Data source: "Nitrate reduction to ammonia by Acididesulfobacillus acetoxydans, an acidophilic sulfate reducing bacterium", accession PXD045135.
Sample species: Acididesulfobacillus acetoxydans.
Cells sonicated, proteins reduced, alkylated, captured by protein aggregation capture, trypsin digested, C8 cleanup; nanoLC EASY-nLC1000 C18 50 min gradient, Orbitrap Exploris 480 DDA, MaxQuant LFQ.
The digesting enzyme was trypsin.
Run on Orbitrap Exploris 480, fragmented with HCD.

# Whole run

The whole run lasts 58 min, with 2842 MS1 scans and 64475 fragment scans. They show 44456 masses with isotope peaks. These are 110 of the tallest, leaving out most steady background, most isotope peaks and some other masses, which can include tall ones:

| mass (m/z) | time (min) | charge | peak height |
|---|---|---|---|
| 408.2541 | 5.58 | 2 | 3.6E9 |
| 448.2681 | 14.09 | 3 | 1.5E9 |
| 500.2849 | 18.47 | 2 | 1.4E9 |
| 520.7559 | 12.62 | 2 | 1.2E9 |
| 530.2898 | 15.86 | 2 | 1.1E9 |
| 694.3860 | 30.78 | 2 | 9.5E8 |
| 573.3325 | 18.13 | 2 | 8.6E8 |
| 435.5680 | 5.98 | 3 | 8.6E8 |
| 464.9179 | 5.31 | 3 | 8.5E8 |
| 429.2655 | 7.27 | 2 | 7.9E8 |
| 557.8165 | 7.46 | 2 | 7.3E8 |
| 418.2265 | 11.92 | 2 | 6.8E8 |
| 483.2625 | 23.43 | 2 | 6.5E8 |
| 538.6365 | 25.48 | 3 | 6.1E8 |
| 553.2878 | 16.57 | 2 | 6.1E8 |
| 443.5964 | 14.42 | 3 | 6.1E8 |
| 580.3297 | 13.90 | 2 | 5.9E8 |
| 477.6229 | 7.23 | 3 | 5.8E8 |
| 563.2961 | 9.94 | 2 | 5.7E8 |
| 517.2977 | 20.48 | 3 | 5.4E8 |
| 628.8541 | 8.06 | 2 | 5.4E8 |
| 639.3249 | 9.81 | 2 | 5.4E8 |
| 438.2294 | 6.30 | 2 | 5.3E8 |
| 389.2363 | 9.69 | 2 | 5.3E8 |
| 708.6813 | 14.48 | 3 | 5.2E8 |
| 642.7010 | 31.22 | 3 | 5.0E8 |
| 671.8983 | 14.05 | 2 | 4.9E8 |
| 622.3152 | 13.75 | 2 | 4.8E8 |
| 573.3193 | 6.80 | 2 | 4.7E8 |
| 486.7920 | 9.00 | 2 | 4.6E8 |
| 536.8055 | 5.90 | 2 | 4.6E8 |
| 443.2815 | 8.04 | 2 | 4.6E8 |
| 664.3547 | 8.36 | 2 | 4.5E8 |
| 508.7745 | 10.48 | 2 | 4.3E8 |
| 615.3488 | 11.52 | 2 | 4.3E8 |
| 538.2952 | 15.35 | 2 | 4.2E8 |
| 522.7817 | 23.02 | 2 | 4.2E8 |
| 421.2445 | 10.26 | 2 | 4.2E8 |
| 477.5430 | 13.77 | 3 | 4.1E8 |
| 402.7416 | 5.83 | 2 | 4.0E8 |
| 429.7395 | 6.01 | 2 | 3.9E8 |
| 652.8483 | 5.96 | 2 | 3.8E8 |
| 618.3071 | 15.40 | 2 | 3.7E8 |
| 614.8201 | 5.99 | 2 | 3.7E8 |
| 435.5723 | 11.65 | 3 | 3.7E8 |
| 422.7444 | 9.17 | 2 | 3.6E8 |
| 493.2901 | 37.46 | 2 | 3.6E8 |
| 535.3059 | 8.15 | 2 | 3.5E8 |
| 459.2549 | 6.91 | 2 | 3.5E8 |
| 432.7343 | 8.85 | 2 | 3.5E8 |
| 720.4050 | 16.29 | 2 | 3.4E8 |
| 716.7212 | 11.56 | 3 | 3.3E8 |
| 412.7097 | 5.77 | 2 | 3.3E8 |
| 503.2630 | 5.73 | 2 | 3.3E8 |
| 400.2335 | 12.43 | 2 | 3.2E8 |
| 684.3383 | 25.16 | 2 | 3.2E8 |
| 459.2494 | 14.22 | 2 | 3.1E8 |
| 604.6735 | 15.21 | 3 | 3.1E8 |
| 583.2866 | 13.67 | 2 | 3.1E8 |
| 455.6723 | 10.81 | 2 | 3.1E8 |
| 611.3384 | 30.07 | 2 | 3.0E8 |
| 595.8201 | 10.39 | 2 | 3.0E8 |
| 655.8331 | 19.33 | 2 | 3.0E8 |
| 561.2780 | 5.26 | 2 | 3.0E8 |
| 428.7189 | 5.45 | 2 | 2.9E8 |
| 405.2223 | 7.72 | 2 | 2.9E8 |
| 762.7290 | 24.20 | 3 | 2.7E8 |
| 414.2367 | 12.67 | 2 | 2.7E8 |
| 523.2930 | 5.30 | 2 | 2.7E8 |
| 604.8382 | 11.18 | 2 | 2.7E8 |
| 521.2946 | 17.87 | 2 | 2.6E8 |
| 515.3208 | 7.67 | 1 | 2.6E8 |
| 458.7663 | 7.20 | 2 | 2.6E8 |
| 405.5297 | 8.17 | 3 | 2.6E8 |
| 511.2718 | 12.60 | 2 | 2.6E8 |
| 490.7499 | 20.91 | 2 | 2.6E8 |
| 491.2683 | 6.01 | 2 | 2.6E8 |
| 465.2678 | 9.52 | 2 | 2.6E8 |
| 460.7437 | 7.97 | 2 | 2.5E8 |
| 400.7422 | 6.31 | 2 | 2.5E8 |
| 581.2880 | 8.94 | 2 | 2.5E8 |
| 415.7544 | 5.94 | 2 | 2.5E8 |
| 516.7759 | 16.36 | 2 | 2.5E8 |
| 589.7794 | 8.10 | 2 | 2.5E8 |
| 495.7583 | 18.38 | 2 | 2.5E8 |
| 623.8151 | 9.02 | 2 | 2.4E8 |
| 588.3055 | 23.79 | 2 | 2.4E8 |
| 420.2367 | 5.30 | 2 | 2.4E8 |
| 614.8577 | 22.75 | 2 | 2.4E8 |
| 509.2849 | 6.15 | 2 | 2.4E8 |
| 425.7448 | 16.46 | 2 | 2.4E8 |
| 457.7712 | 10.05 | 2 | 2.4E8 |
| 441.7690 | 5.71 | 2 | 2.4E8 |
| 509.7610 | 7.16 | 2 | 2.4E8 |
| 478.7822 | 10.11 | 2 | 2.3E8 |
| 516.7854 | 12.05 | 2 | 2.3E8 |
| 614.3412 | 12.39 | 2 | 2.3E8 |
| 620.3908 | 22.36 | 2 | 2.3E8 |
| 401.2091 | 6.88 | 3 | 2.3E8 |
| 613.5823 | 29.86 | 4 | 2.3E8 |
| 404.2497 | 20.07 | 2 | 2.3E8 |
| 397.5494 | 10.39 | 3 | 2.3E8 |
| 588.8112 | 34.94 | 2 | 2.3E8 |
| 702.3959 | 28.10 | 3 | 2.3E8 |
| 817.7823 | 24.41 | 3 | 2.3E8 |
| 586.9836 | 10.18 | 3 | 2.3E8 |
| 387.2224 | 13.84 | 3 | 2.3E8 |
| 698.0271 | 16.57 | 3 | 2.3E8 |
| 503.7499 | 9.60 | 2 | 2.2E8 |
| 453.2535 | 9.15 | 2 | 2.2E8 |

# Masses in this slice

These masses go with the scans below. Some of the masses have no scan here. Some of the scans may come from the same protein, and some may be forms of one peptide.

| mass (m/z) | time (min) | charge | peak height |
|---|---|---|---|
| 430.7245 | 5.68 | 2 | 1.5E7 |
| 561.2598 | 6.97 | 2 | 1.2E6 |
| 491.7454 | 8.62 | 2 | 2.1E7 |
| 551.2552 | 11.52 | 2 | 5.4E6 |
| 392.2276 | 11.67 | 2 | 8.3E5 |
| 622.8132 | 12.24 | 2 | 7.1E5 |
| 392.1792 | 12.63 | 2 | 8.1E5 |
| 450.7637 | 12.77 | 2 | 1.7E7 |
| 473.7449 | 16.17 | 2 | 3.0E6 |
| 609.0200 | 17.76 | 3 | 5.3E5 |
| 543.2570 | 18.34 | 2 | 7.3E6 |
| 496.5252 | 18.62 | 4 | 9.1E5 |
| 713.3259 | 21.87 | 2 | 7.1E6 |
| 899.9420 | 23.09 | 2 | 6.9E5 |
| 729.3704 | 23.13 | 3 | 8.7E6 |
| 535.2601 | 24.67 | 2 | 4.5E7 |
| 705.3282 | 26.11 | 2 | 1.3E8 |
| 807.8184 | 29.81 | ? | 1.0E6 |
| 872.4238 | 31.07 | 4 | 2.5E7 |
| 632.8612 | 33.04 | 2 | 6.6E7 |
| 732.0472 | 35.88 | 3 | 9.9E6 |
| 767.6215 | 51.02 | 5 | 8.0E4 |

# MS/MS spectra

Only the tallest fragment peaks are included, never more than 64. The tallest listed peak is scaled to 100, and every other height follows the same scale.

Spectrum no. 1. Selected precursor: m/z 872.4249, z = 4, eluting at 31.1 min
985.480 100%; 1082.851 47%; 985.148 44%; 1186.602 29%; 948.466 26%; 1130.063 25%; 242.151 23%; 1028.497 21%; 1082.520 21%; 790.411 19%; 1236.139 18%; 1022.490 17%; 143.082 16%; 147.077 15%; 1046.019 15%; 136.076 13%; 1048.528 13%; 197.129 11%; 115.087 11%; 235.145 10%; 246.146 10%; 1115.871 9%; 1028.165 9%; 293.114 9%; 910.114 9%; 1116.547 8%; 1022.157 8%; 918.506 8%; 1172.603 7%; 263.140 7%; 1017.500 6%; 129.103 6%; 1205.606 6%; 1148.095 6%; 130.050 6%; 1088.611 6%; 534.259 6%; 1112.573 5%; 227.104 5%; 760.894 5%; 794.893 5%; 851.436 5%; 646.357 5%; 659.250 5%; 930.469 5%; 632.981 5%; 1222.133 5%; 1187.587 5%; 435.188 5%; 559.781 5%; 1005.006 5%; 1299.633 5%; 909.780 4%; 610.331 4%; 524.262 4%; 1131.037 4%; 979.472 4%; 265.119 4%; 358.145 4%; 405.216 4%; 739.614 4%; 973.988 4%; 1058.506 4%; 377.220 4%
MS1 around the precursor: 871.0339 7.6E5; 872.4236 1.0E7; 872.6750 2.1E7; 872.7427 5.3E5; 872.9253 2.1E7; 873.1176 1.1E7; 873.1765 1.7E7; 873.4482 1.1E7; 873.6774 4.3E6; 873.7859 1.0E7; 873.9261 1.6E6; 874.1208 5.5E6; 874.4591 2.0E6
Proposed peptide: AAVYEPEMWDAKSLPYDTAEMGLKGSPTSVSR, confident, 99%
Assigned peaks:
y27(3+)+i 985.480
y29(3+)+i 1082.851
y27(3+) 985.148
y18(2+) 948.466
b3 242.151
y28(3+)+i 1028.497
y29(3+) 1082.520
y8 790.411
b2 143.082
imm Y 136.076
y20(2+) 1048.528
a2 115.087
y28(3+) 1028.165
y25(3+)+i 910.114
y9 918.506
y23(2+) 1205.606
y22(2+) 1148.095
y11 1088.611
b5 534.259
y21(2+) 1112.573
y15(2+) 760.894
y6 646.357
int(PEMWD) 659.250
y19(2+) 1005.006
y25(3+) 909.780
y12(2+) 610.331
int(PEM) 358.145
b4 405.216
a4 377.220

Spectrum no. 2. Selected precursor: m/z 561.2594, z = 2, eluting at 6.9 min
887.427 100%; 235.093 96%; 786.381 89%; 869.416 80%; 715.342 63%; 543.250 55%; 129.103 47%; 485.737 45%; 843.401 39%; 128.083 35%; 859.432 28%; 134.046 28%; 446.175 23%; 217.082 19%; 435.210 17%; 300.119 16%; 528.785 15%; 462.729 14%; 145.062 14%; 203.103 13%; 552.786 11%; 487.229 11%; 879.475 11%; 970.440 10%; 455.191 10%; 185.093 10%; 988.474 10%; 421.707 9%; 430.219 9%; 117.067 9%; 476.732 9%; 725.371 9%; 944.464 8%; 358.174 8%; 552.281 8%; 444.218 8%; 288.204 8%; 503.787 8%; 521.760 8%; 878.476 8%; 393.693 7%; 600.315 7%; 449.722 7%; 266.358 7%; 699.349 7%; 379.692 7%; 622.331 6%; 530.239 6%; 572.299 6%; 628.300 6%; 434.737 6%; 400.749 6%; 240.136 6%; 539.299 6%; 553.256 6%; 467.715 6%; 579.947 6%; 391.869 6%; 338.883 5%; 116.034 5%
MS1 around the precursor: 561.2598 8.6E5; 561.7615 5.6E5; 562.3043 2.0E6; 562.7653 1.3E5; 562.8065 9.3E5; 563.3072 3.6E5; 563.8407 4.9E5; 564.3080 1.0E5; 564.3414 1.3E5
Proposed peptide: SGGERIDATTD, confident, 99%
Assigned peaks:
b9 887.427
y2 235.093
b8 786.381
b9-18 869.416
b7 715.342
b10-18(2+) 485.737
a9 859.432
y1 134.046
y2-18 217.082
b9-18(2+) 435.210
b2 145.062
int(TT) 203.103
b5 487.229
int(TT-18) 185.093
b10 988.474
a2 117.067
b7(2+) 358.174
b9(2+) 444.218
b8(2+) 393.693
b6 600.315
y1-18 116.034

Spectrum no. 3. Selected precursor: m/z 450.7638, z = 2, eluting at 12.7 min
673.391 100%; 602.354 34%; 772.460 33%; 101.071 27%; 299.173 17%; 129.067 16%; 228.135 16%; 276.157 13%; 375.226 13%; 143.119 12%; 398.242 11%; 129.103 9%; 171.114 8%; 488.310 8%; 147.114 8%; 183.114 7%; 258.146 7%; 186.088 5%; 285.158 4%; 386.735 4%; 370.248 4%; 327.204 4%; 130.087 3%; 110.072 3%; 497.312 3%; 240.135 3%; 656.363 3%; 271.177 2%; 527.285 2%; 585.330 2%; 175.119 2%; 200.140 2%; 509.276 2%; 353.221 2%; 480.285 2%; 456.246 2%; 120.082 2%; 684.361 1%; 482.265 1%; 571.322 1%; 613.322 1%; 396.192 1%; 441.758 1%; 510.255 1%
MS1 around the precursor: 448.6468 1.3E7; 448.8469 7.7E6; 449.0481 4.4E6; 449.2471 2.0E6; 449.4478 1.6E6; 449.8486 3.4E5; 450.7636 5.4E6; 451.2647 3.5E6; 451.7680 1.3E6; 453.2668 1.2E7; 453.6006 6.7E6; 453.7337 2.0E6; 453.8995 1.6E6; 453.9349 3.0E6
Proposed peptide: GAVANLVEK, confident, 99%
Assigned peaks:
y6 673.391
y5 602.354
y7 772.460
a2 101.071
b4 299.173
b2 129.067
b3 228.135
y2 276.157
y3 375.226
int(AV-28) 143.119
int(VANL) 398.242
y1-18 129.103
int(AV) 171.114
y4 488.310
y1 147.114
y2-18 258.146
int(AN) 186.088
int(VAN) 285.158
y7(2+) 386.735
int(NLV) 327.204
y1-17 130.087
y6-17 656.363
a4 271.177
y5-17 585.330
a3 200.140
b6-17 509.276
int(NLVE) 456.246
b5-17 396.192
parent-18(2+) 441.758

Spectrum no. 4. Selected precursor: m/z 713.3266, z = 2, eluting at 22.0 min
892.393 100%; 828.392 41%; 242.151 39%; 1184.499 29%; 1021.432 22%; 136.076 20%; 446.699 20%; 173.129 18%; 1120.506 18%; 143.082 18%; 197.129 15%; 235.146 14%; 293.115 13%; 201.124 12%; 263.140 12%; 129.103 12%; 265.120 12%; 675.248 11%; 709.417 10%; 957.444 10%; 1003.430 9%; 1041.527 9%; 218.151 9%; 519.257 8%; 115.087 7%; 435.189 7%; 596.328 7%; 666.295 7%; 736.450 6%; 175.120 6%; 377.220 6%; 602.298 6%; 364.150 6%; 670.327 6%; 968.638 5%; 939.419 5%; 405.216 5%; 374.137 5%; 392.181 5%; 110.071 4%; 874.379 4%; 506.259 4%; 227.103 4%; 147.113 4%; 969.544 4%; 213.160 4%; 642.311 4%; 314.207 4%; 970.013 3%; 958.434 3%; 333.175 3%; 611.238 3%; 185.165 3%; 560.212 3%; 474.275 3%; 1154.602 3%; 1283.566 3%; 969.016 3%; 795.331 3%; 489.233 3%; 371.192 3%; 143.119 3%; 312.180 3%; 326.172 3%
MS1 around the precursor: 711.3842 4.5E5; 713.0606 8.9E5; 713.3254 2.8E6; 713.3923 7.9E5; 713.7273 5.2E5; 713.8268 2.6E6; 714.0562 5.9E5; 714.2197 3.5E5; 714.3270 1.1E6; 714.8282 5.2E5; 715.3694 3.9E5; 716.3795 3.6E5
Relative to scan 1, the neutral mass is about 2061.03 Da lighter. The peaks in common include that scan's b2, b3 and b4.
Proposed peptide: AAVYEPEM(ox)WDAK, confident, 99%
Assigned peaks:
y7 892.393
y7-64 828.392
b3 242.151
y9 1184.499
y8 1021.432
imm Y 136.076
y7(2+) 446.699
y9-64 1120.506
b2 143.082
int(VY-28) 235.146
int(YE) 293.115
y2-17 201.124
int(VY) 263.140
y1-18 129.103
int(YE-28) 265.120
int(PEM(ox)WD) 675.248
y8-18 1003.430
y2 218.151
y4 519.257
a2 115.087
y5 666.295
a4 377.220
y5-64 602.298
b4 405.216
int(PEM(ox)) 374.137
int(VYE) 392.181
y7-18 874.379
int(EP) 227.103
y1 147.113
y3 333.175
y10 1283.566
y6 795.331
int(VYEP) 489.233

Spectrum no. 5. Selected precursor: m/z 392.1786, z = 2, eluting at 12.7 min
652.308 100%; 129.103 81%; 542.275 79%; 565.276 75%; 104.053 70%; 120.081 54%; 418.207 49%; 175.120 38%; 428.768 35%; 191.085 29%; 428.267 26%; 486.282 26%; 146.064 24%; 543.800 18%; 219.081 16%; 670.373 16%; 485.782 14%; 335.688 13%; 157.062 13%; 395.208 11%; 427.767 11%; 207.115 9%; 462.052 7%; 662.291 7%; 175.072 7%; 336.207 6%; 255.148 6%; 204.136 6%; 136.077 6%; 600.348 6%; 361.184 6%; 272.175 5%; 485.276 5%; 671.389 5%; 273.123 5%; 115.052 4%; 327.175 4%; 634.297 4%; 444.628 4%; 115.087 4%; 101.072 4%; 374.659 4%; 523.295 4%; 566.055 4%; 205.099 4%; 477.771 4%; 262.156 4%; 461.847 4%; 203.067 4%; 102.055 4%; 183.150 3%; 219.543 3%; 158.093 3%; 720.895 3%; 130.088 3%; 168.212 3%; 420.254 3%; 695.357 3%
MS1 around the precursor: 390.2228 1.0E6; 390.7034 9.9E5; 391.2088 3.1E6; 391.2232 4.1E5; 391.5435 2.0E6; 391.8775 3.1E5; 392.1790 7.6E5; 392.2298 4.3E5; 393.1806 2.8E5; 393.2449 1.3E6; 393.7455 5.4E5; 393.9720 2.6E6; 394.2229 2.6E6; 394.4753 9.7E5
Proposed peptide: MSFGADR, confident, 99%
Assigned peaks:
y6 652.308
y5 565.276
imm M 104.053
imm F 120.081
y4 418.207
y1 175.120
a2 191.085
b2 219.081
y3 361.184
y2-17 273.123
y6-18 634.297
int(FG) 205.099
y1-17 158.093

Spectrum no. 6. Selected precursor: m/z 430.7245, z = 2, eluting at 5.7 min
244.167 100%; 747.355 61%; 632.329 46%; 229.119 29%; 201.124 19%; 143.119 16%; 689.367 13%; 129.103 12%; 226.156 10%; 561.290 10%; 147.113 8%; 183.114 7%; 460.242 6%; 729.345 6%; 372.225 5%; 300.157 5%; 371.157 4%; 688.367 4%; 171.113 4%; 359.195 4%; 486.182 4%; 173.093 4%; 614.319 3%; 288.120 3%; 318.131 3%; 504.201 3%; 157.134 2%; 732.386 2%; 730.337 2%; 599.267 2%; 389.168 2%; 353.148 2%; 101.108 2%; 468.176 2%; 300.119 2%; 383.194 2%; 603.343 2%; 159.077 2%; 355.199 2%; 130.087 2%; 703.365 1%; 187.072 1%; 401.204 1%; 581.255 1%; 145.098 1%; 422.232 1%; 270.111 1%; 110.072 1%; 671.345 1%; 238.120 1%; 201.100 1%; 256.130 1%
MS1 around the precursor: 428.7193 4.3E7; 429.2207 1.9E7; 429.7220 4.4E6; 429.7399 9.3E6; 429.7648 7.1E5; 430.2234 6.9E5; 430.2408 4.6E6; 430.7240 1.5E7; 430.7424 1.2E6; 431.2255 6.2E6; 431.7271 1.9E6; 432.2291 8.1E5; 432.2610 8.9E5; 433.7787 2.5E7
Proposed peptide: IDATTDPK, confident, 99%
Assigned peaks:
y2 244.167
y7 747.355
y6 632.329
b2 229.119
a2 201.124
y1-18 129.103
y2-18 226.156
y5 561.290
y1 147.113
y4 460.242
y7-18 729.345
b3 300.157
y3 359.195
int(AT) 173.093
y6-18 614.319
int(DAT) 288.120
int(TTD) 318.131
b6-18 599.267
int(DATT) 389.168
imm K 101.108
int(TTD-18) 300.119
b4-18 383.194
int(DA-28) 159.077
y1-17 130.087
int(DA) 187.072
b4 401.204
int(AT-28) 145.098
int(DAT-18) 270.111

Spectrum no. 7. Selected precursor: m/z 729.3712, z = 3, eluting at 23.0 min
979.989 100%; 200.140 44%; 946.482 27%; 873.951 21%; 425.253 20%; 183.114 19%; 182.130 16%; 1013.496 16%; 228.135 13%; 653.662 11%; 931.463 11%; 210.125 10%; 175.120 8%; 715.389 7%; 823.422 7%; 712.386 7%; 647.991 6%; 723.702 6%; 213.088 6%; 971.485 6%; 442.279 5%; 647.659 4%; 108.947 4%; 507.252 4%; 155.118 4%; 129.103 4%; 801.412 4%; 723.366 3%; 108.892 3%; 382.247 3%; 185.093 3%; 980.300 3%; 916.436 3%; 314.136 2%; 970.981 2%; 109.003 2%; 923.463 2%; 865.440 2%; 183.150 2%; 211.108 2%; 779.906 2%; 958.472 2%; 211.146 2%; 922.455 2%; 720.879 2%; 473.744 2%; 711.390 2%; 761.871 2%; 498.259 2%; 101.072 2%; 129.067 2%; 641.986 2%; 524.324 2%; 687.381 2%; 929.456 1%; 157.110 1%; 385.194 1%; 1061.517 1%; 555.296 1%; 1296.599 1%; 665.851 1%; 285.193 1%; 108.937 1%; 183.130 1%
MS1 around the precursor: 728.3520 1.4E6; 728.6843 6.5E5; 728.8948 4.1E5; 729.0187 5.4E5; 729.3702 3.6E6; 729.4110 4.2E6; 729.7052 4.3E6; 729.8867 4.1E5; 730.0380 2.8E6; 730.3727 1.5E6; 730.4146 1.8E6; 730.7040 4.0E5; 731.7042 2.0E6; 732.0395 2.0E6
Proposed peptide: QVPDTSEVRIDPNTNTLMR, confident, 99%
Assigned peaks:
y17(2+) 979.989
a2 200.140
y8 946.482
y15(2+) 873.951
b2 228.135
y17(3+) 653.662
y16(2+) 931.463
y3(2+) 210.125
y1 175.120
y12(2+) 715.389
y14(2+) 823.422
parent-17(3+) 723.702
int(PD) 213.088
y17-17(2+) 971.485
parent-18(3+) 723.366
int(PD-28) 185.093
int(PDT) 314.136
y17-18(2+) 970.981
y15-17(2+) 865.440
b2-17 211.108
y13(2+) 779.906
y16-18(2+) 922.455
y8(2+) 473.744
a1 101.072
y8-17 929.456
y1-18 157.110
y9 1061.517
y11(2+) 665.851

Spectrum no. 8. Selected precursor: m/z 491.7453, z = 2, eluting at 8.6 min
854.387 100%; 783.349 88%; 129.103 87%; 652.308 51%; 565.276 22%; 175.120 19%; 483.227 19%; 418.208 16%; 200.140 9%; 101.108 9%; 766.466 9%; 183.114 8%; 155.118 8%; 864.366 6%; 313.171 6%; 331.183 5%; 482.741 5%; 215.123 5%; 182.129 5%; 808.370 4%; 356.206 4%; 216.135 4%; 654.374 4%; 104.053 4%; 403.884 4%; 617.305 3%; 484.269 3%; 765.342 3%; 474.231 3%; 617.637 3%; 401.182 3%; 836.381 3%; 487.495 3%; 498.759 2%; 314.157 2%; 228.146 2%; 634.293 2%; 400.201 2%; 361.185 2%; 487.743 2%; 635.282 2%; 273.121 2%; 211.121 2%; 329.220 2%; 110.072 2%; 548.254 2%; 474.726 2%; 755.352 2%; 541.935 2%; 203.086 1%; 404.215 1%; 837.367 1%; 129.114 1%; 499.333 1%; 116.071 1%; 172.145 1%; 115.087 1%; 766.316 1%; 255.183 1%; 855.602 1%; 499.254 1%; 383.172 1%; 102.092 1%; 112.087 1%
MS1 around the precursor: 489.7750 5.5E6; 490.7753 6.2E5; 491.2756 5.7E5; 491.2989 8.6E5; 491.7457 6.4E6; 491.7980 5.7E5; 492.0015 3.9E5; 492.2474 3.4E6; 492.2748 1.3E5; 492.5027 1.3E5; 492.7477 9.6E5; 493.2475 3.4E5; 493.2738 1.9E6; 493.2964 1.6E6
Compared with scan 5, the neutral mass is about 199.13 Da heavier. The peaks in common include that scan's y1, y3 and y6.
Proposed peptide: KAMSFGADR, confident, 99%
Assigned peaks:
y8 854.387
y7 783.349
y6 652.308
y1 175.120
parent-17(2+) 483.227
b2 200.140
a1 101.108
b2-17 183.114
b3-18 313.171
b3 331.183
parent-18(2+) 482.741
b2-18 182.129
b8 808.370
imm M 104.053
y7-18 765.342
y8-18 836.381
b3-17 314.157
y6-18 634.293
b4-18 400.201
y3 361.185
y6-17 635.282
y2-17 273.121
b5-17 548.254
int(AM) 203.086
y8-17 837.367
imm R 129.114
a2 172.145
y7-17 766.316
y7-18(2+) 383.172
imm R-17 112.087

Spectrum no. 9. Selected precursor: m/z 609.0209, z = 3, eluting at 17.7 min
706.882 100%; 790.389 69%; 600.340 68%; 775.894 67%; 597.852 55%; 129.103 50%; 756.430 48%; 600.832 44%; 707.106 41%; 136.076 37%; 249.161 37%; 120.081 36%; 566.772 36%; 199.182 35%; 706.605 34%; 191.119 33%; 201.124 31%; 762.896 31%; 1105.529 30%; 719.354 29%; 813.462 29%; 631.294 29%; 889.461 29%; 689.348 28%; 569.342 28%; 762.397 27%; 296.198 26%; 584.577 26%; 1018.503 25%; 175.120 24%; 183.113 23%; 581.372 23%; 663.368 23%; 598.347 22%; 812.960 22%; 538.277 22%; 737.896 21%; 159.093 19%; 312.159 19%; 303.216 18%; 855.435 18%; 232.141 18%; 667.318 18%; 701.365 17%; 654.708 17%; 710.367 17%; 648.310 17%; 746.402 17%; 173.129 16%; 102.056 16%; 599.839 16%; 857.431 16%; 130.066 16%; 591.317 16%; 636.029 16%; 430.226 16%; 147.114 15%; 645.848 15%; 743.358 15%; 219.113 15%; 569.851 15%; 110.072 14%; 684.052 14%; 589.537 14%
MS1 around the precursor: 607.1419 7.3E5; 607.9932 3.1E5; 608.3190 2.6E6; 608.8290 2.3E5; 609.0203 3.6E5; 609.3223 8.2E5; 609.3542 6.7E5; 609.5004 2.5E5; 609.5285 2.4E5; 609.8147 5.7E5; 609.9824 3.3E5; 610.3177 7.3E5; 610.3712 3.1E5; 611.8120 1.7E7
Proposed peptide: VTIVSMGPPQAKEALRK, confident, 99%
Assigned peaks:
y13(2+) 706.882
y11(2+) 597.852
y1-18 129.103
y14(2+) 756.430
b2 201.124
y15(2+)+i 813.462
y10(2+) 569.342
b3-18 296.198
b2-18 183.113
y12(2+) 663.368
y15(2+) 812.960
y2 303.216
a2 173.129
imm E 102.056
y1 147.114

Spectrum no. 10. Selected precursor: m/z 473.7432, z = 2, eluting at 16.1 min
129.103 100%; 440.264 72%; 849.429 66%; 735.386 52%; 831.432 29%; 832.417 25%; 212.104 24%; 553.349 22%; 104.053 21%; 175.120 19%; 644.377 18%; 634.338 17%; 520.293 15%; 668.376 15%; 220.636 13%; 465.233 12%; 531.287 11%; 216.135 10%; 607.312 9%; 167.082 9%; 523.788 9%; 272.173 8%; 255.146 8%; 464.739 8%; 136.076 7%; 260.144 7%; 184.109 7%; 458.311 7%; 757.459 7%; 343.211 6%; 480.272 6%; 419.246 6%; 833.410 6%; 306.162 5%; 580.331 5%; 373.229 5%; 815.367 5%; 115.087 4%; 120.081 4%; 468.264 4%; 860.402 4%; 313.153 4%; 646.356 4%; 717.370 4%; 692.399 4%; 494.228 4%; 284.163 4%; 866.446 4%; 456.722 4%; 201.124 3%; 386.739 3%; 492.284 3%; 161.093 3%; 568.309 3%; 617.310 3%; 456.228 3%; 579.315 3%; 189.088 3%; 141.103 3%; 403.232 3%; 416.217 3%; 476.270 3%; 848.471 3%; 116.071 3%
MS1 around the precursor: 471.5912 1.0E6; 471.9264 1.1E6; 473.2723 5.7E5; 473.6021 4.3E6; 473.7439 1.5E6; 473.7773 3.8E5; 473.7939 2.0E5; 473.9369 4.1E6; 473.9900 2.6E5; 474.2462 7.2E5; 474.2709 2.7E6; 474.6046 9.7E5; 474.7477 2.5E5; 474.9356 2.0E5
Proposed peptide: PNTNTLMR, confident, 99%
Assigned peaks:
y7 849.429
y6 735.386
b2 212.104
imm M 104.053
y1 175.120
y5 634.338
y4 520.293
parent-17(2+) 465.233
parent-18(2+) 464.739
a2 184.109
y3 419.246
y2 306.162
b3 313.153
y6-18 717.370
y5-17 617.310
y7-18(2+) 416.217

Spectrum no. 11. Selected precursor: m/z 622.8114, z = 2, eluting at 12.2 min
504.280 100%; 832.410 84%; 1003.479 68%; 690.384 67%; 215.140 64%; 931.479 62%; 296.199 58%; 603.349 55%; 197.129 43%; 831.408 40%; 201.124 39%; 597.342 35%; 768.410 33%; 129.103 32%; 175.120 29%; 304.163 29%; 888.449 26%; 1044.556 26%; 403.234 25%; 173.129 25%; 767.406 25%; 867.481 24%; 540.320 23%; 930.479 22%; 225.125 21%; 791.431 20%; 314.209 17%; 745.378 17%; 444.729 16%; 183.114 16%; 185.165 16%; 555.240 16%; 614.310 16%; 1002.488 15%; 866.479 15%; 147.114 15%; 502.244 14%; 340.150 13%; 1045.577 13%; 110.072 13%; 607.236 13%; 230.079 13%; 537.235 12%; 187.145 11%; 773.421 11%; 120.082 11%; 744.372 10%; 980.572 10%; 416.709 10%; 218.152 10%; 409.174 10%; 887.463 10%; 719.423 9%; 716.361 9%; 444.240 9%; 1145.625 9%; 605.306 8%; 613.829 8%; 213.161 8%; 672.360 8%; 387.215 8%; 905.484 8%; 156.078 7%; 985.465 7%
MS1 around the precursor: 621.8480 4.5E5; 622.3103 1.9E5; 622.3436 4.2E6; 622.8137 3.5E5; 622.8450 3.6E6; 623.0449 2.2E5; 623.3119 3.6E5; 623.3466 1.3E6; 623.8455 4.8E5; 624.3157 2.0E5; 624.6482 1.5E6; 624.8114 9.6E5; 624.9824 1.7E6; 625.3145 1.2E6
Proposed peptide: EID(-h2o)NTSVTVER, fairly confident, 85%
Assigned peaks:
y4 504.280
y6 690.384
a2 215.140
y5 603.349
y1 175.120
y2 304.163
y8-17 888.449
y3 403.234
b2-18 225.125
y7 791.431
y8-17(2+) 444.729
b5 555.240
y9 1002.488
b3 340.150
b5-18 537.235
y7-18 773.421
y8-18 887.463
y8-18(2+) 444.240
y7-18(2+) 387.215
y9-17 985.465

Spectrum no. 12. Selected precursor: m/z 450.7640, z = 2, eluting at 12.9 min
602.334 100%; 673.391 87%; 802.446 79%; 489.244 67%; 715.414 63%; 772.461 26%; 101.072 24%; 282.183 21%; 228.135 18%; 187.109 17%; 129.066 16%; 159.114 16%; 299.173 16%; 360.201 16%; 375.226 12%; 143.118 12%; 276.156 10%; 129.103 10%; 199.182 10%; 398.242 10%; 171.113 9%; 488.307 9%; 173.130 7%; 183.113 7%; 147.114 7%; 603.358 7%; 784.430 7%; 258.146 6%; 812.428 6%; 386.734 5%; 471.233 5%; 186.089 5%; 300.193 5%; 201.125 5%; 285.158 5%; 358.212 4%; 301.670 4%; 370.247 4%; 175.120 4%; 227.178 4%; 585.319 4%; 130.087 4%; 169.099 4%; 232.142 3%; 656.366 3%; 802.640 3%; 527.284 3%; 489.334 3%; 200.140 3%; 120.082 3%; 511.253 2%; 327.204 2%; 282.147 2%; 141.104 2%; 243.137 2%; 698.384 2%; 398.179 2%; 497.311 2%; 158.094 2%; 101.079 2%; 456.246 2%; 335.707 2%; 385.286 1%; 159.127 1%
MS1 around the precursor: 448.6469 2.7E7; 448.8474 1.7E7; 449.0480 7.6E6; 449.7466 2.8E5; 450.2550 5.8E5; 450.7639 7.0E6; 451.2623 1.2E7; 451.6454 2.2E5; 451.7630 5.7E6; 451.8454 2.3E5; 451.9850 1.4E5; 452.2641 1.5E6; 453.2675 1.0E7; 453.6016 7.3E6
Same precursor as scan 3 and at about the same time. Shared peaks include that scan's b4, y1, y2, y3, y4, y6, y7 and y7(2+).
Proposed peptide: GAVANLVEK, confident, 99%
Assigned peaks:
y6 673.391
y7 772.461
a2 101.072
b3 228.135
b2 129.066
b4 299.173
y3 375.226
y2 276.156
y1-18 129.103
int(VANL) 398.242
y4 488.307
y1 147.114
y2-18 258.146
y7(2+) 386.734
int(VAN) 285.158
y1-17 130.087
y6-17 656.366
a3 200.140
int(NLV) 327.204
int(NLVE) 456.246
Looks chimeric with: VSLIEQGR (2+), giving y1 175.120, b2 187.109, y2 232.142, b3 300.193, y3 360.201, y4 489.244, y6 715.414, y7 802.446

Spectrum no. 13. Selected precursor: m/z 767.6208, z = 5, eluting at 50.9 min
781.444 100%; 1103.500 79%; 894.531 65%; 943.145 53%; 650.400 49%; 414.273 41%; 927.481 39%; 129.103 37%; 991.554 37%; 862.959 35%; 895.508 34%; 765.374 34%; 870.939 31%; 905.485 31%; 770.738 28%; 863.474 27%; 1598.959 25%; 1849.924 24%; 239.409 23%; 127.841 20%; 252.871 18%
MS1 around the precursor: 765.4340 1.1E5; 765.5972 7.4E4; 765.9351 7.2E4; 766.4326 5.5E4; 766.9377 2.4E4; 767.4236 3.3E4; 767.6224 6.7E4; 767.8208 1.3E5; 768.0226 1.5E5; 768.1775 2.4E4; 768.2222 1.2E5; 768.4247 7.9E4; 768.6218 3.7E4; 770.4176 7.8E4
Proposed peptide: SGGERIDATTDPKGAVANLVEKVFQENIIMVHPAVK, tentative, 60%
Assigned peaks:
y7 781.444
b11 1103.500
y8 894.531
b27(3+) 943.145
y6 650.400
y4 414.273
b19(2+) 927.481
y1-18 129.103
b18(2+) 870.939

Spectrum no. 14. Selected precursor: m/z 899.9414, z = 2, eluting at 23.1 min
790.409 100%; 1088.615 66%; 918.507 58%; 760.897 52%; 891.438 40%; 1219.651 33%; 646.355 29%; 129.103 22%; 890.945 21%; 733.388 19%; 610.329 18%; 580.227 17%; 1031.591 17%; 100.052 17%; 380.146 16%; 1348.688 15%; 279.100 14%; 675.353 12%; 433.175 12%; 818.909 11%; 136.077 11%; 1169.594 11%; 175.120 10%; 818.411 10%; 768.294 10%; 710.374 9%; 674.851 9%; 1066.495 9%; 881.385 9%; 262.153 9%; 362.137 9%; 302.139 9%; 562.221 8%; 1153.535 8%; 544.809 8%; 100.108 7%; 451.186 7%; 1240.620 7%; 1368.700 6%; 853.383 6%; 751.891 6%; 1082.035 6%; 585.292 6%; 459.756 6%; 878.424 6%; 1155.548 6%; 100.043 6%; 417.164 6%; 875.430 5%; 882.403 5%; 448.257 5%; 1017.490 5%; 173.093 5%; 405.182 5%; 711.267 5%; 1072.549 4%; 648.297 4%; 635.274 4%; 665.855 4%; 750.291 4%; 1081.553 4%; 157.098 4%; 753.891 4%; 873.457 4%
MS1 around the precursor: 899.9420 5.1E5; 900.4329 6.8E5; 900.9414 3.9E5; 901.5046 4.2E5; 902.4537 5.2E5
Against scan 1, this peptide measures about 1687.80 Da lighter. Shared peaks include scan 1's y6, y8, y9, y11, y12(2+) and y15(2+).
Proposed peptide: YDTAEMGLKGSPTSVSR, confident, 99%
Assigned peaks:
y8 790.409
y11 1088.615
y9 918.507
y15(2+) 760.897
parent-17(2+) 891.438
y12 1219.651
y6 646.355
parent-18(2+) 890.945
y7 733.388
y12(2+) 610.329
b5 580.227
y10 1031.591
b3 380.146
y13 1348.688
b2 279.100
y13(2+)+i 675.353
b4-18 433.175
y16(2+)+i 818.909
imm Y 136.077
y1 175.120
y16(2+) 818.411
b7 768.294
y14(2+) 710.374
y13(2+) 674.851
b10 1066.495
b8 881.385
y2 262.153
b3-18 362.137
int(TAE) 302.139
b5-18 562.221
b11 1153.535
y11(2+) 544.809
b4 451.186
a8 853.383
y15-18(2+) 751.891
y9(2+) 459.756
int(DTAE) 417.164
y4 448.257
int(TA) 173.093
b6 711.267
y13-18(2+) 665.855
b7-18 750.291

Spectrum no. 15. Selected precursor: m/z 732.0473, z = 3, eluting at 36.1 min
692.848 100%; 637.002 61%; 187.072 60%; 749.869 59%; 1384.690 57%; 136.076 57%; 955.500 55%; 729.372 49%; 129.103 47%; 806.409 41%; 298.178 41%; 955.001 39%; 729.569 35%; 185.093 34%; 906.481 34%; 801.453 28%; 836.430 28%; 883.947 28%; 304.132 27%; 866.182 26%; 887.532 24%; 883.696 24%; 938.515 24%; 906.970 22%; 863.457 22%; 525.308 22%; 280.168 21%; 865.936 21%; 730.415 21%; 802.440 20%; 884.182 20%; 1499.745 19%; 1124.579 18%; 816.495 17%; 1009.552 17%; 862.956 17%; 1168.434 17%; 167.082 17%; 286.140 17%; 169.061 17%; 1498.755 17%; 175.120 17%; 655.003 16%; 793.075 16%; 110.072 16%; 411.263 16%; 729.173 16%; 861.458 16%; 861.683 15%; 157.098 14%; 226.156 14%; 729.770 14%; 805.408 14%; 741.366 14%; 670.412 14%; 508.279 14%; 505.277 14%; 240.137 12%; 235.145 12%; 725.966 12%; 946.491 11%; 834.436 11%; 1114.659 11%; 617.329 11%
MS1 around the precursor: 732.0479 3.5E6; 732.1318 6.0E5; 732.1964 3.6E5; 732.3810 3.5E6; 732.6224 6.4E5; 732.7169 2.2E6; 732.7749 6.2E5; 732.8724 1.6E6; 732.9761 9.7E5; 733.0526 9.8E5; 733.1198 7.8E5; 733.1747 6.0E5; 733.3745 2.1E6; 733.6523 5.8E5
Proposed peptide: EGVPSIINPYDAHALEEAIR, confident, 99%
Assigned peaks:
y12(2+) 692.848
y17(3+) 637.002
b2 187.072
y13(2+) 749.869
y12 1384.690
imm Y 136.076
y17(2+)+i 955.500
int(GV-28) 129.103
y14(2+) 806.409
int(PSI) 298.178
y17(2+) 955.001
int(PS) 185.093
y16(2+) 906.481
y7 801.453
y8 938.515
y15(2+)+i 863.457
int(PSIIN) 525.308
int(PSI-18) 280.168
y6 730.415
y13+i 1499.745
y10 1124.579
y9 1009.552
y15(2+) 862.956
int(PS-18) 167.082
b3 286.140
b2-18 169.061
y13 1498.755
y1 175.120
imm H 110.072
int(PSII) 411.263
int(GV) 157.098
y13-17(2+) 741.366
y9(2+) 505.277
y17-17(2+) 946.491
y5 617.329

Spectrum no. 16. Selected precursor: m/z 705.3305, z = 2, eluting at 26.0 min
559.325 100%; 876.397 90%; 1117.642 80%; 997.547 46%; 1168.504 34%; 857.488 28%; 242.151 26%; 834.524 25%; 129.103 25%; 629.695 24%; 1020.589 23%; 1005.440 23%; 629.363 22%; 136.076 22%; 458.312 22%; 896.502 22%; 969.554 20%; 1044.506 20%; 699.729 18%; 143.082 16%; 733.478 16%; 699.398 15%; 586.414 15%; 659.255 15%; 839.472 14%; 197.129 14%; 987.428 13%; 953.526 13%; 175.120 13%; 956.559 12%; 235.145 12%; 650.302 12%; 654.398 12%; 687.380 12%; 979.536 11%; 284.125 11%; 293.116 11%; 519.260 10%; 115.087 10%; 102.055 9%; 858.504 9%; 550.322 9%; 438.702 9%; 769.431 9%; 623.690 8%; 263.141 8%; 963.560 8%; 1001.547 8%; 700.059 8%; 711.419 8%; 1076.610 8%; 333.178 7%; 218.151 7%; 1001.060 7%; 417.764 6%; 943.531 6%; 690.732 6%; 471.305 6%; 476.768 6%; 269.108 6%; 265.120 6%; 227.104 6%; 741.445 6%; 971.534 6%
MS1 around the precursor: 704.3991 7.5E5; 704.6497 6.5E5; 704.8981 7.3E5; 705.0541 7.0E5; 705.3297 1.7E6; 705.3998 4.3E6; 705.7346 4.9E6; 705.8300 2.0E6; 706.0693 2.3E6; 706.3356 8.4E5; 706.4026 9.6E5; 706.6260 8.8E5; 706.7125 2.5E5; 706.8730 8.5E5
Relative to scan 4, this peptide measures about 15.99 Da lighter. The peaks in common include scan 4's b2, b3, y2, y3 and y4. Moved by the same mass, divided by the ion's charge: scan 4's y5 to 650.302, y7 to 876.397, y7(2+) to 438.702, y8 to 1005.440, y9 to 1168.504.
Proposed peptide: AAVYEPEMWDAK, confident, 99%
Assigned peaks:
y7 876.397
y9 1168.504
b3 242.151
y1-18 129.103
y8 1005.440
imm Y 136.076
b2 143.082
int(PEMWD) 659.255
y8-18 987.428
y5 650.302
y4 519.260
a2 115.087
imm E 102.055
y7(2+) 438.702
y3 333.178
y2 218.151
Looks chimeric with: IDGRVIGQGTPGETFKGLLR (3+), giving y1 175.120, y4 458.312, b6 654.398, b7 711.419, y6 733.478, y7 834.524, b8 839.472, b9 896.502, b10 997.547, y9 1020.589, y10 1117.642

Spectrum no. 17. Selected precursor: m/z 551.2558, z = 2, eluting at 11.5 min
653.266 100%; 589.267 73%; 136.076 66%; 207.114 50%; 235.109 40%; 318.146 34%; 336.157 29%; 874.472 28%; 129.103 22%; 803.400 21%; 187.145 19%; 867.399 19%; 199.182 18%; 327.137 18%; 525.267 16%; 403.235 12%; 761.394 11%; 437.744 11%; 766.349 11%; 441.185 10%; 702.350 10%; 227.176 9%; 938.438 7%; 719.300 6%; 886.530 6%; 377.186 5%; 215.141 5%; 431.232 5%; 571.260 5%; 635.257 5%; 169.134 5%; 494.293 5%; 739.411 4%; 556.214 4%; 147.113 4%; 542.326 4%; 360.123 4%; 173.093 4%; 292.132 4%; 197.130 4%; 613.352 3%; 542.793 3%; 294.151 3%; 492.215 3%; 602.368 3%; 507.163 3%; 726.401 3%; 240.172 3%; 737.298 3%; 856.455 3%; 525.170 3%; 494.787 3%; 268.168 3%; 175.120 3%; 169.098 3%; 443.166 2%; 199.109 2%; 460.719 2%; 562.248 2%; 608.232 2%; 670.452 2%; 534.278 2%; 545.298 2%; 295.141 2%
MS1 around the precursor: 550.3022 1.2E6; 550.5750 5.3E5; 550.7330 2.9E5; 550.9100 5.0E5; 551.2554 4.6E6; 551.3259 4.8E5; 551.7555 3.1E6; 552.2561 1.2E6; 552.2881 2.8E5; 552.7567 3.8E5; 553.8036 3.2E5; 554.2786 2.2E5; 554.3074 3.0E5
Proposed peptide: YATLPDM(ox)M(ox)K, confident, 99%
Assigned peaks:
y5 653.266
y5-64 589.267
imm Y 136.076
a2 207.114
b2 235.109
b3-18 318.146
b3 336.157
y1-18 129.103
y7-64 803.400
int(TL-28) 187.145
y7 867.399
y5(2+) 327.137
y6 766.349
y3 441.185
y6-64 702.350
y8 938.438
y3-64 377.186
int(TL) 215.141
b4-18 431.232
y5-18 635.257
y4 556.214
y1 147.113
int(PDM(ox)) 360.123
int(AT) 173.093
int(TL-18) 197.130
y2 294.151
y4-64 492.215
int(PDM(ox)M(ox)) 507.163
y8-18(2+) 460.719

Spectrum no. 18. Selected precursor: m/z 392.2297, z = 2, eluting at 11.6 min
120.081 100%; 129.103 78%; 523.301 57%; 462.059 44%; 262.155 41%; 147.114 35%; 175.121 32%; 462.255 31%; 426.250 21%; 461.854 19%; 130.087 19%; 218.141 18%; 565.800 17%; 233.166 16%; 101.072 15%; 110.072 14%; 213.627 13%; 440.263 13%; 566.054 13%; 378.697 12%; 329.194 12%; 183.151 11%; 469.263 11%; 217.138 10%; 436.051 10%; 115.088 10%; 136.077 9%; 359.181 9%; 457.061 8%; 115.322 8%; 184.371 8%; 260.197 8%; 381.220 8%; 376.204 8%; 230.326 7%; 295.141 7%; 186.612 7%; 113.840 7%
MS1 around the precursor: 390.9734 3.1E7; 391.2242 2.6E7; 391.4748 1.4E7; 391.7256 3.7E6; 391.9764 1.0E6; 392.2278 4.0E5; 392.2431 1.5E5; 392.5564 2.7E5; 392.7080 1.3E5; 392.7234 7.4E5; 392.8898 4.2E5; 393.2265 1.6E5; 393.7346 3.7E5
Proposed peptide: IFPPPGR, leaning, 70%
Assigned peaks:
imm F 120.081
y5 523.301
y5(2+) 262.155
y1 175.121
y4 426.250
a2 233.166
y4(2+) 213.627
y3 329.194

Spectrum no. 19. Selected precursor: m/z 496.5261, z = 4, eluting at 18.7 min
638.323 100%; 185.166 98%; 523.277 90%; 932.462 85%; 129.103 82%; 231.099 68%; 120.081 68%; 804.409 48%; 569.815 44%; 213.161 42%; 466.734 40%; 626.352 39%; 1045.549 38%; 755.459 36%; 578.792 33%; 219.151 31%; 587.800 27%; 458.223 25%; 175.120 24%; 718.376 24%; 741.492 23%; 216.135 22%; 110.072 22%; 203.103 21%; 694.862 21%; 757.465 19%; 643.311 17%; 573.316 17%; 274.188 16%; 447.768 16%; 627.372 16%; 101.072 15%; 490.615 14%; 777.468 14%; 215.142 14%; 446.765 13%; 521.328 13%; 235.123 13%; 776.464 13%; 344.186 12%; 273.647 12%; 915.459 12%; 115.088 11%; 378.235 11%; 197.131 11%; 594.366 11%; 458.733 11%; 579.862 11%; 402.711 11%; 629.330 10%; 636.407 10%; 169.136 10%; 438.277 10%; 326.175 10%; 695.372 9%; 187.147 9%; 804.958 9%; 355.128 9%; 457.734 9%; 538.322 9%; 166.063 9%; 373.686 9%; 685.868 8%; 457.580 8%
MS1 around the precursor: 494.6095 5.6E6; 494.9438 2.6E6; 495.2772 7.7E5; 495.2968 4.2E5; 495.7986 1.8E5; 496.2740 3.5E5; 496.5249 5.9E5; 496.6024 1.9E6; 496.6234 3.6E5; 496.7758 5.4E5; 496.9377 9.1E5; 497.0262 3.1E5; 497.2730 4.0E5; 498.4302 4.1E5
Proposed peptide: VFQENIIM(ox)VHPAVKGGRA picked at isotope +1, tentative, 55%
Assigned peaks:
imm F 120.081
y11(2+) 569.815
y12(2+) 626.352
y8 755.459
a2 219.151
imm H 110.072
imm Q 101.072
y9(2+) 446.765
y8(2+) 378.235

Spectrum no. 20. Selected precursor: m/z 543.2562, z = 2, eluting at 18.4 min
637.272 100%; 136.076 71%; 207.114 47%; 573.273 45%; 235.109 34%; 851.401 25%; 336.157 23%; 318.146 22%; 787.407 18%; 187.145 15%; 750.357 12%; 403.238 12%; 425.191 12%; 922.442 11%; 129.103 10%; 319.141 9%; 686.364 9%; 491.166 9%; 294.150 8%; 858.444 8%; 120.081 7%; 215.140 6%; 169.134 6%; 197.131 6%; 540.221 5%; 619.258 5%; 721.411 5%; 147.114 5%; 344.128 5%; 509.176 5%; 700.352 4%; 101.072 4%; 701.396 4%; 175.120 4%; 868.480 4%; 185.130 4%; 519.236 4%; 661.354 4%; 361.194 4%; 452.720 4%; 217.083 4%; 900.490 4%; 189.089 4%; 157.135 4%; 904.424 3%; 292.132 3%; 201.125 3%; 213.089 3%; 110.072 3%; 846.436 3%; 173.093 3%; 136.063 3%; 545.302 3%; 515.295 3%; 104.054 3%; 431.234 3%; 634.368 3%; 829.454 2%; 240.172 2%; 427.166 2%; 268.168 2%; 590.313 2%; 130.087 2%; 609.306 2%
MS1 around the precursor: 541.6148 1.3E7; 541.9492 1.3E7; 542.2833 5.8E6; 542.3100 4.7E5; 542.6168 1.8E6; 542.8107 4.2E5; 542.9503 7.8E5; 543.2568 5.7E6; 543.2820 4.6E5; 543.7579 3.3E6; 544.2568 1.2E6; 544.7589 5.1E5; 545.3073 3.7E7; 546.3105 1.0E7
Against scan 17, the neutral mass is about 16.00 Da lighter. The peaks in common include that scan's b2, b3, y1 and y2. Moved by the same mass, divided by the ion's charge: that scan's y3 to 425.191, y4 to 540.221, y5 to 637.272, y5(2+) to 319.141, y6 to 750.357.
Proposed peptide: YATLPDMM(ox)K, fairly confident, 95%
Assigned peaks:
y5 637.272
imm Y 136.076
a2 207.114
y5-64 573.273
b2 235.109
y7 851.401
b3 336.157
b3-18 318.146
y7-64 787.407
int(TL-28) 187.145
y6 750.357
y3 425.191
y8 922.442
y1-18 129.103
y5(2+) 319.141
int(PDMM(ox)) 491.166
y2 294.150
y8-64 858.444
int(TL) 215.140
int(TL-18) 197.131
y4 540.221
y5-18 619.258
y1 147.114
int(PDM) 344.128
y3-64 361.194
y8-18(2+) 452.720
y8-18 904.424
int(PD) 213.089
int(AT) 173.093
imm M 104.054
b4-18 431.234
y1-17 130.087

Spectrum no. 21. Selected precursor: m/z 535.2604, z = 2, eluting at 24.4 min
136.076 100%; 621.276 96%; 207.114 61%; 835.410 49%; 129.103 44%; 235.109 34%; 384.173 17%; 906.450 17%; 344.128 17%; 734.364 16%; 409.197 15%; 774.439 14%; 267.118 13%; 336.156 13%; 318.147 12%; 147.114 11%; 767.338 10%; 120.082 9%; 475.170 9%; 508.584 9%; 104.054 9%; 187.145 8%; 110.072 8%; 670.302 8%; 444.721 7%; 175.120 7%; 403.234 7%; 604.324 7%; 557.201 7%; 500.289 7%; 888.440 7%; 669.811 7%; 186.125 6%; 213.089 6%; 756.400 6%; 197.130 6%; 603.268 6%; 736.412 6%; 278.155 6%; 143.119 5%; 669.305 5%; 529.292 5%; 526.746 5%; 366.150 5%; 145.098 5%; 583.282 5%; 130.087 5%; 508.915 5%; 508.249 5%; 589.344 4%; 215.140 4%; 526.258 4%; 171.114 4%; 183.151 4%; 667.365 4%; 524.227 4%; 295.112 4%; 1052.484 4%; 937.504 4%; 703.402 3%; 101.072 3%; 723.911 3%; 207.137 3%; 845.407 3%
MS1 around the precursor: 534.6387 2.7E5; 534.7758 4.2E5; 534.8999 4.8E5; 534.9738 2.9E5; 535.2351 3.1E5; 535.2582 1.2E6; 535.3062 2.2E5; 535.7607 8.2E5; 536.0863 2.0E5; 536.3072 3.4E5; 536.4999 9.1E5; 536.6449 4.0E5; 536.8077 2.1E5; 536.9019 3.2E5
Relative to scan 20, this peptide measures about 15.99 Da lighter. The peaks in common include that scan's b2, b3 and y1. Moved by the same mass: scan 20's y2 to 278.155, y3 to 409.197, y4 to 524.227, y5 to 621.276, y6 to 734.364.
Proposed peptide: YATLPDMMK, confident, 99%
Assigned peaks:
imm Y 136.076
y5 621.276
a2 207.114
y7 835.410
y1-18 129.103
b2 235.109
y8 906.450
int(PDM) 344.128
y6 734.364
y3 409.197
b3 336.156
b3-18 318.147
y1 147.114
int(PDMM) 475.170
imm M 104.054
int(TL-28) 187.145
y8-18(2+) 444.721
y8-18 888.440
int(PD) 213.089
int(TL-18) 197.130
y5-18 603.268
y2 278.155
parent-17(2+) 526.746
y1-17 130.087
int(TL) 215.140
parent-18(2+) 526.258
y4 524.227

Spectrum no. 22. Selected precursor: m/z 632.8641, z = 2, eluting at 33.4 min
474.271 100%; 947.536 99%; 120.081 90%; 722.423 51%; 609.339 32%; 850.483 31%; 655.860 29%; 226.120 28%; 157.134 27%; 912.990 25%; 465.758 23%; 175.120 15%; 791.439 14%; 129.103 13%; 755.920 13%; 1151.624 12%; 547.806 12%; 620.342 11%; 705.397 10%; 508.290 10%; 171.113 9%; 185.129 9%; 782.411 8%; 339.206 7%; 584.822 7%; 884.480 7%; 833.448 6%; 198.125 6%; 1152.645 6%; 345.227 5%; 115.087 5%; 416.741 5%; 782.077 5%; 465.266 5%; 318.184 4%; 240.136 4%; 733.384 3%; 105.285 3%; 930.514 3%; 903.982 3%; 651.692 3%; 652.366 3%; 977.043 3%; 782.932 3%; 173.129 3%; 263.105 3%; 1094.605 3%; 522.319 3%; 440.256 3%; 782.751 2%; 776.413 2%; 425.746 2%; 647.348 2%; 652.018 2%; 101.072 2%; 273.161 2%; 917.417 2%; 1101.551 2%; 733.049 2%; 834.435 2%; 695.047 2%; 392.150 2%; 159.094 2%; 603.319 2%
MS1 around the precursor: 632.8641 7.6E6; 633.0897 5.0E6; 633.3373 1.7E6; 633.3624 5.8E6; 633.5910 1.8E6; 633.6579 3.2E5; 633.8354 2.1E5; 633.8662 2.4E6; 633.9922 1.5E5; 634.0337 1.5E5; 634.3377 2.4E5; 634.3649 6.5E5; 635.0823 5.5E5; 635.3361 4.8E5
Proposed peptide: LGFPQLTYGIR, confident, 99%
Assigned peaks:
y8(2+) 474.271
y8 947.536
imm F 120.081
y6 722.423
y5 609.339
y7 850.483
int(PQ) 226.120
y8-17(2+) 465.758
y1 175.120
y10 1151.624
y9(2+) 547.806
y6-17 705.397
y4 508.290
b2 171.113
int(PQL) 339.206
y7-17 833.448
int(PQ-28) 198.125
y3 345.227
y7-18(2+) 416.741
y8-18(2+) 465.266
b3 318.184
y8-17 930.514
y9 1094.605
int(PQLT) 440.256
y7(2+) 425.746
imm Q 101.072
int(PQLTY) 603.319

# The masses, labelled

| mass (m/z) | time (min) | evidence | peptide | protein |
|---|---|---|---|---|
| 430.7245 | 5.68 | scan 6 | IDATTDPK | Electron transfer flavoprotein small subunit (A0A8S0WZA0) |
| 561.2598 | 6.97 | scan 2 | SGGERIDATTD | Electron transfer flavoprotein small subunit (A0A8S0WZA0) |
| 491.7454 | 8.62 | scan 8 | KAMSFGADR | Electron transfer flavoprotein small subunit (A0A8S0WZA0) |
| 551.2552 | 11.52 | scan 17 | YATLPDM(ox)M(ox)K | Electron transfer flavoprotein small subunit (A0A8S0WZA0) |
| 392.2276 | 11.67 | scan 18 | IFPPPGR (uncertain) | Electron transfer flavoprotein small subunit (A0A8S0WZA0), if the peptide is right |
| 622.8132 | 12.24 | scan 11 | EID(-h2o)NTSVTVER | Electron transfer flavoprotein small subunit (A0A8S0WZA0) |
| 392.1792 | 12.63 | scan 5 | MSFGADR | Electron transfer flavoprotein small subunit (A0A8S0WZA0) |
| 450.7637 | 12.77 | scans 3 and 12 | GAVANLVEK | Electron transfer flavoprotein small subunit (A0A8S0WZA0) |
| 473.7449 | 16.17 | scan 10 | PNTNTLMR | Electron transfer flavoprotein small subunit (A0A8S0WZA0) |
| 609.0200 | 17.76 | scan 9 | VTIVSMGPPQAKEALRK | Electron transfer flavoprotein small subunit (A0A8S0WZA0) |
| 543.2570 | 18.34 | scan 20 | YATLPDMM(ox)K | Electron transfer flavoprotein small subunit (A0A8S0WZA0) |
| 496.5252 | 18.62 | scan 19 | VFQENIIM(ox)VHPAVKGGRA picked at isotope +1 (uncertain) | Electron transfer flavoprotein small subunit (A0A8S0WZA0), if the peptide is right |
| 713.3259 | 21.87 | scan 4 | AAVYEPEM(ox)WDAK | Electron transfer flavoprotein small subunit (A0A8S0WZA0) |
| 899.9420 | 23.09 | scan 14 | YDTAEMGLKGSPTSVSR | Electron transfer flavoprotein small subunit (A0A8S0WZA0) |
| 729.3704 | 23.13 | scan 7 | QVPDTSEVRIDPNTNTLMR | Electron transfer flavoprotein small subunit (A0A8S0WZA0) |
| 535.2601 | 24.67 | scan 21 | YATLPDMMK | Electron transfer flavoprotein small subunit (A0A8S0WZA0) |
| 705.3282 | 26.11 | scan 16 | AAVYEPEMWDAK | Electron transfer flavoprotein small subunit (A0A8S0WZA0) |
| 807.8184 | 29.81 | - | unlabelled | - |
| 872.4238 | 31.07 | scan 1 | AAVYEPEMWDAKSLPYDTAEMGLKGSPTSVSR | Electron transfer flavoprotein small subunit (A0A8S0WZA0) |
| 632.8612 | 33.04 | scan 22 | LGFPQLTYGIR | Electron transfer flavoprotein small subunit (A0A8S0WZA0) |
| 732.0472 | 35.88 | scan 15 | EGVPSIINPYDAHALEEAIR | Electron transfer flavoprotein small subunit (A0A8S0WZA0) |
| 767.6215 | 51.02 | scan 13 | SGGERIDATTDPKGAVANLVEKVFQENIIMVHPAVK (uncertain) | Electron transfer flavoprotein small subunit (A0A8S0WZA0), if the peptide is right |

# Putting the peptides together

- Scans 1, 2, 3, 4, 5, 6, 7, 8, 9, 10, 11, 12, 14, 15, 16, 17, 20, 21 and 22: 15 peptides of Electron transfer flavoprotein small subunit (DEACI_2541, A0A8S0WZA0). These scans cover residues 9-47, 56-80, 139-149, 152-162, 190-230 and 238-259 of its 277 residues. Scans 13, 18 and 19 may belong here too.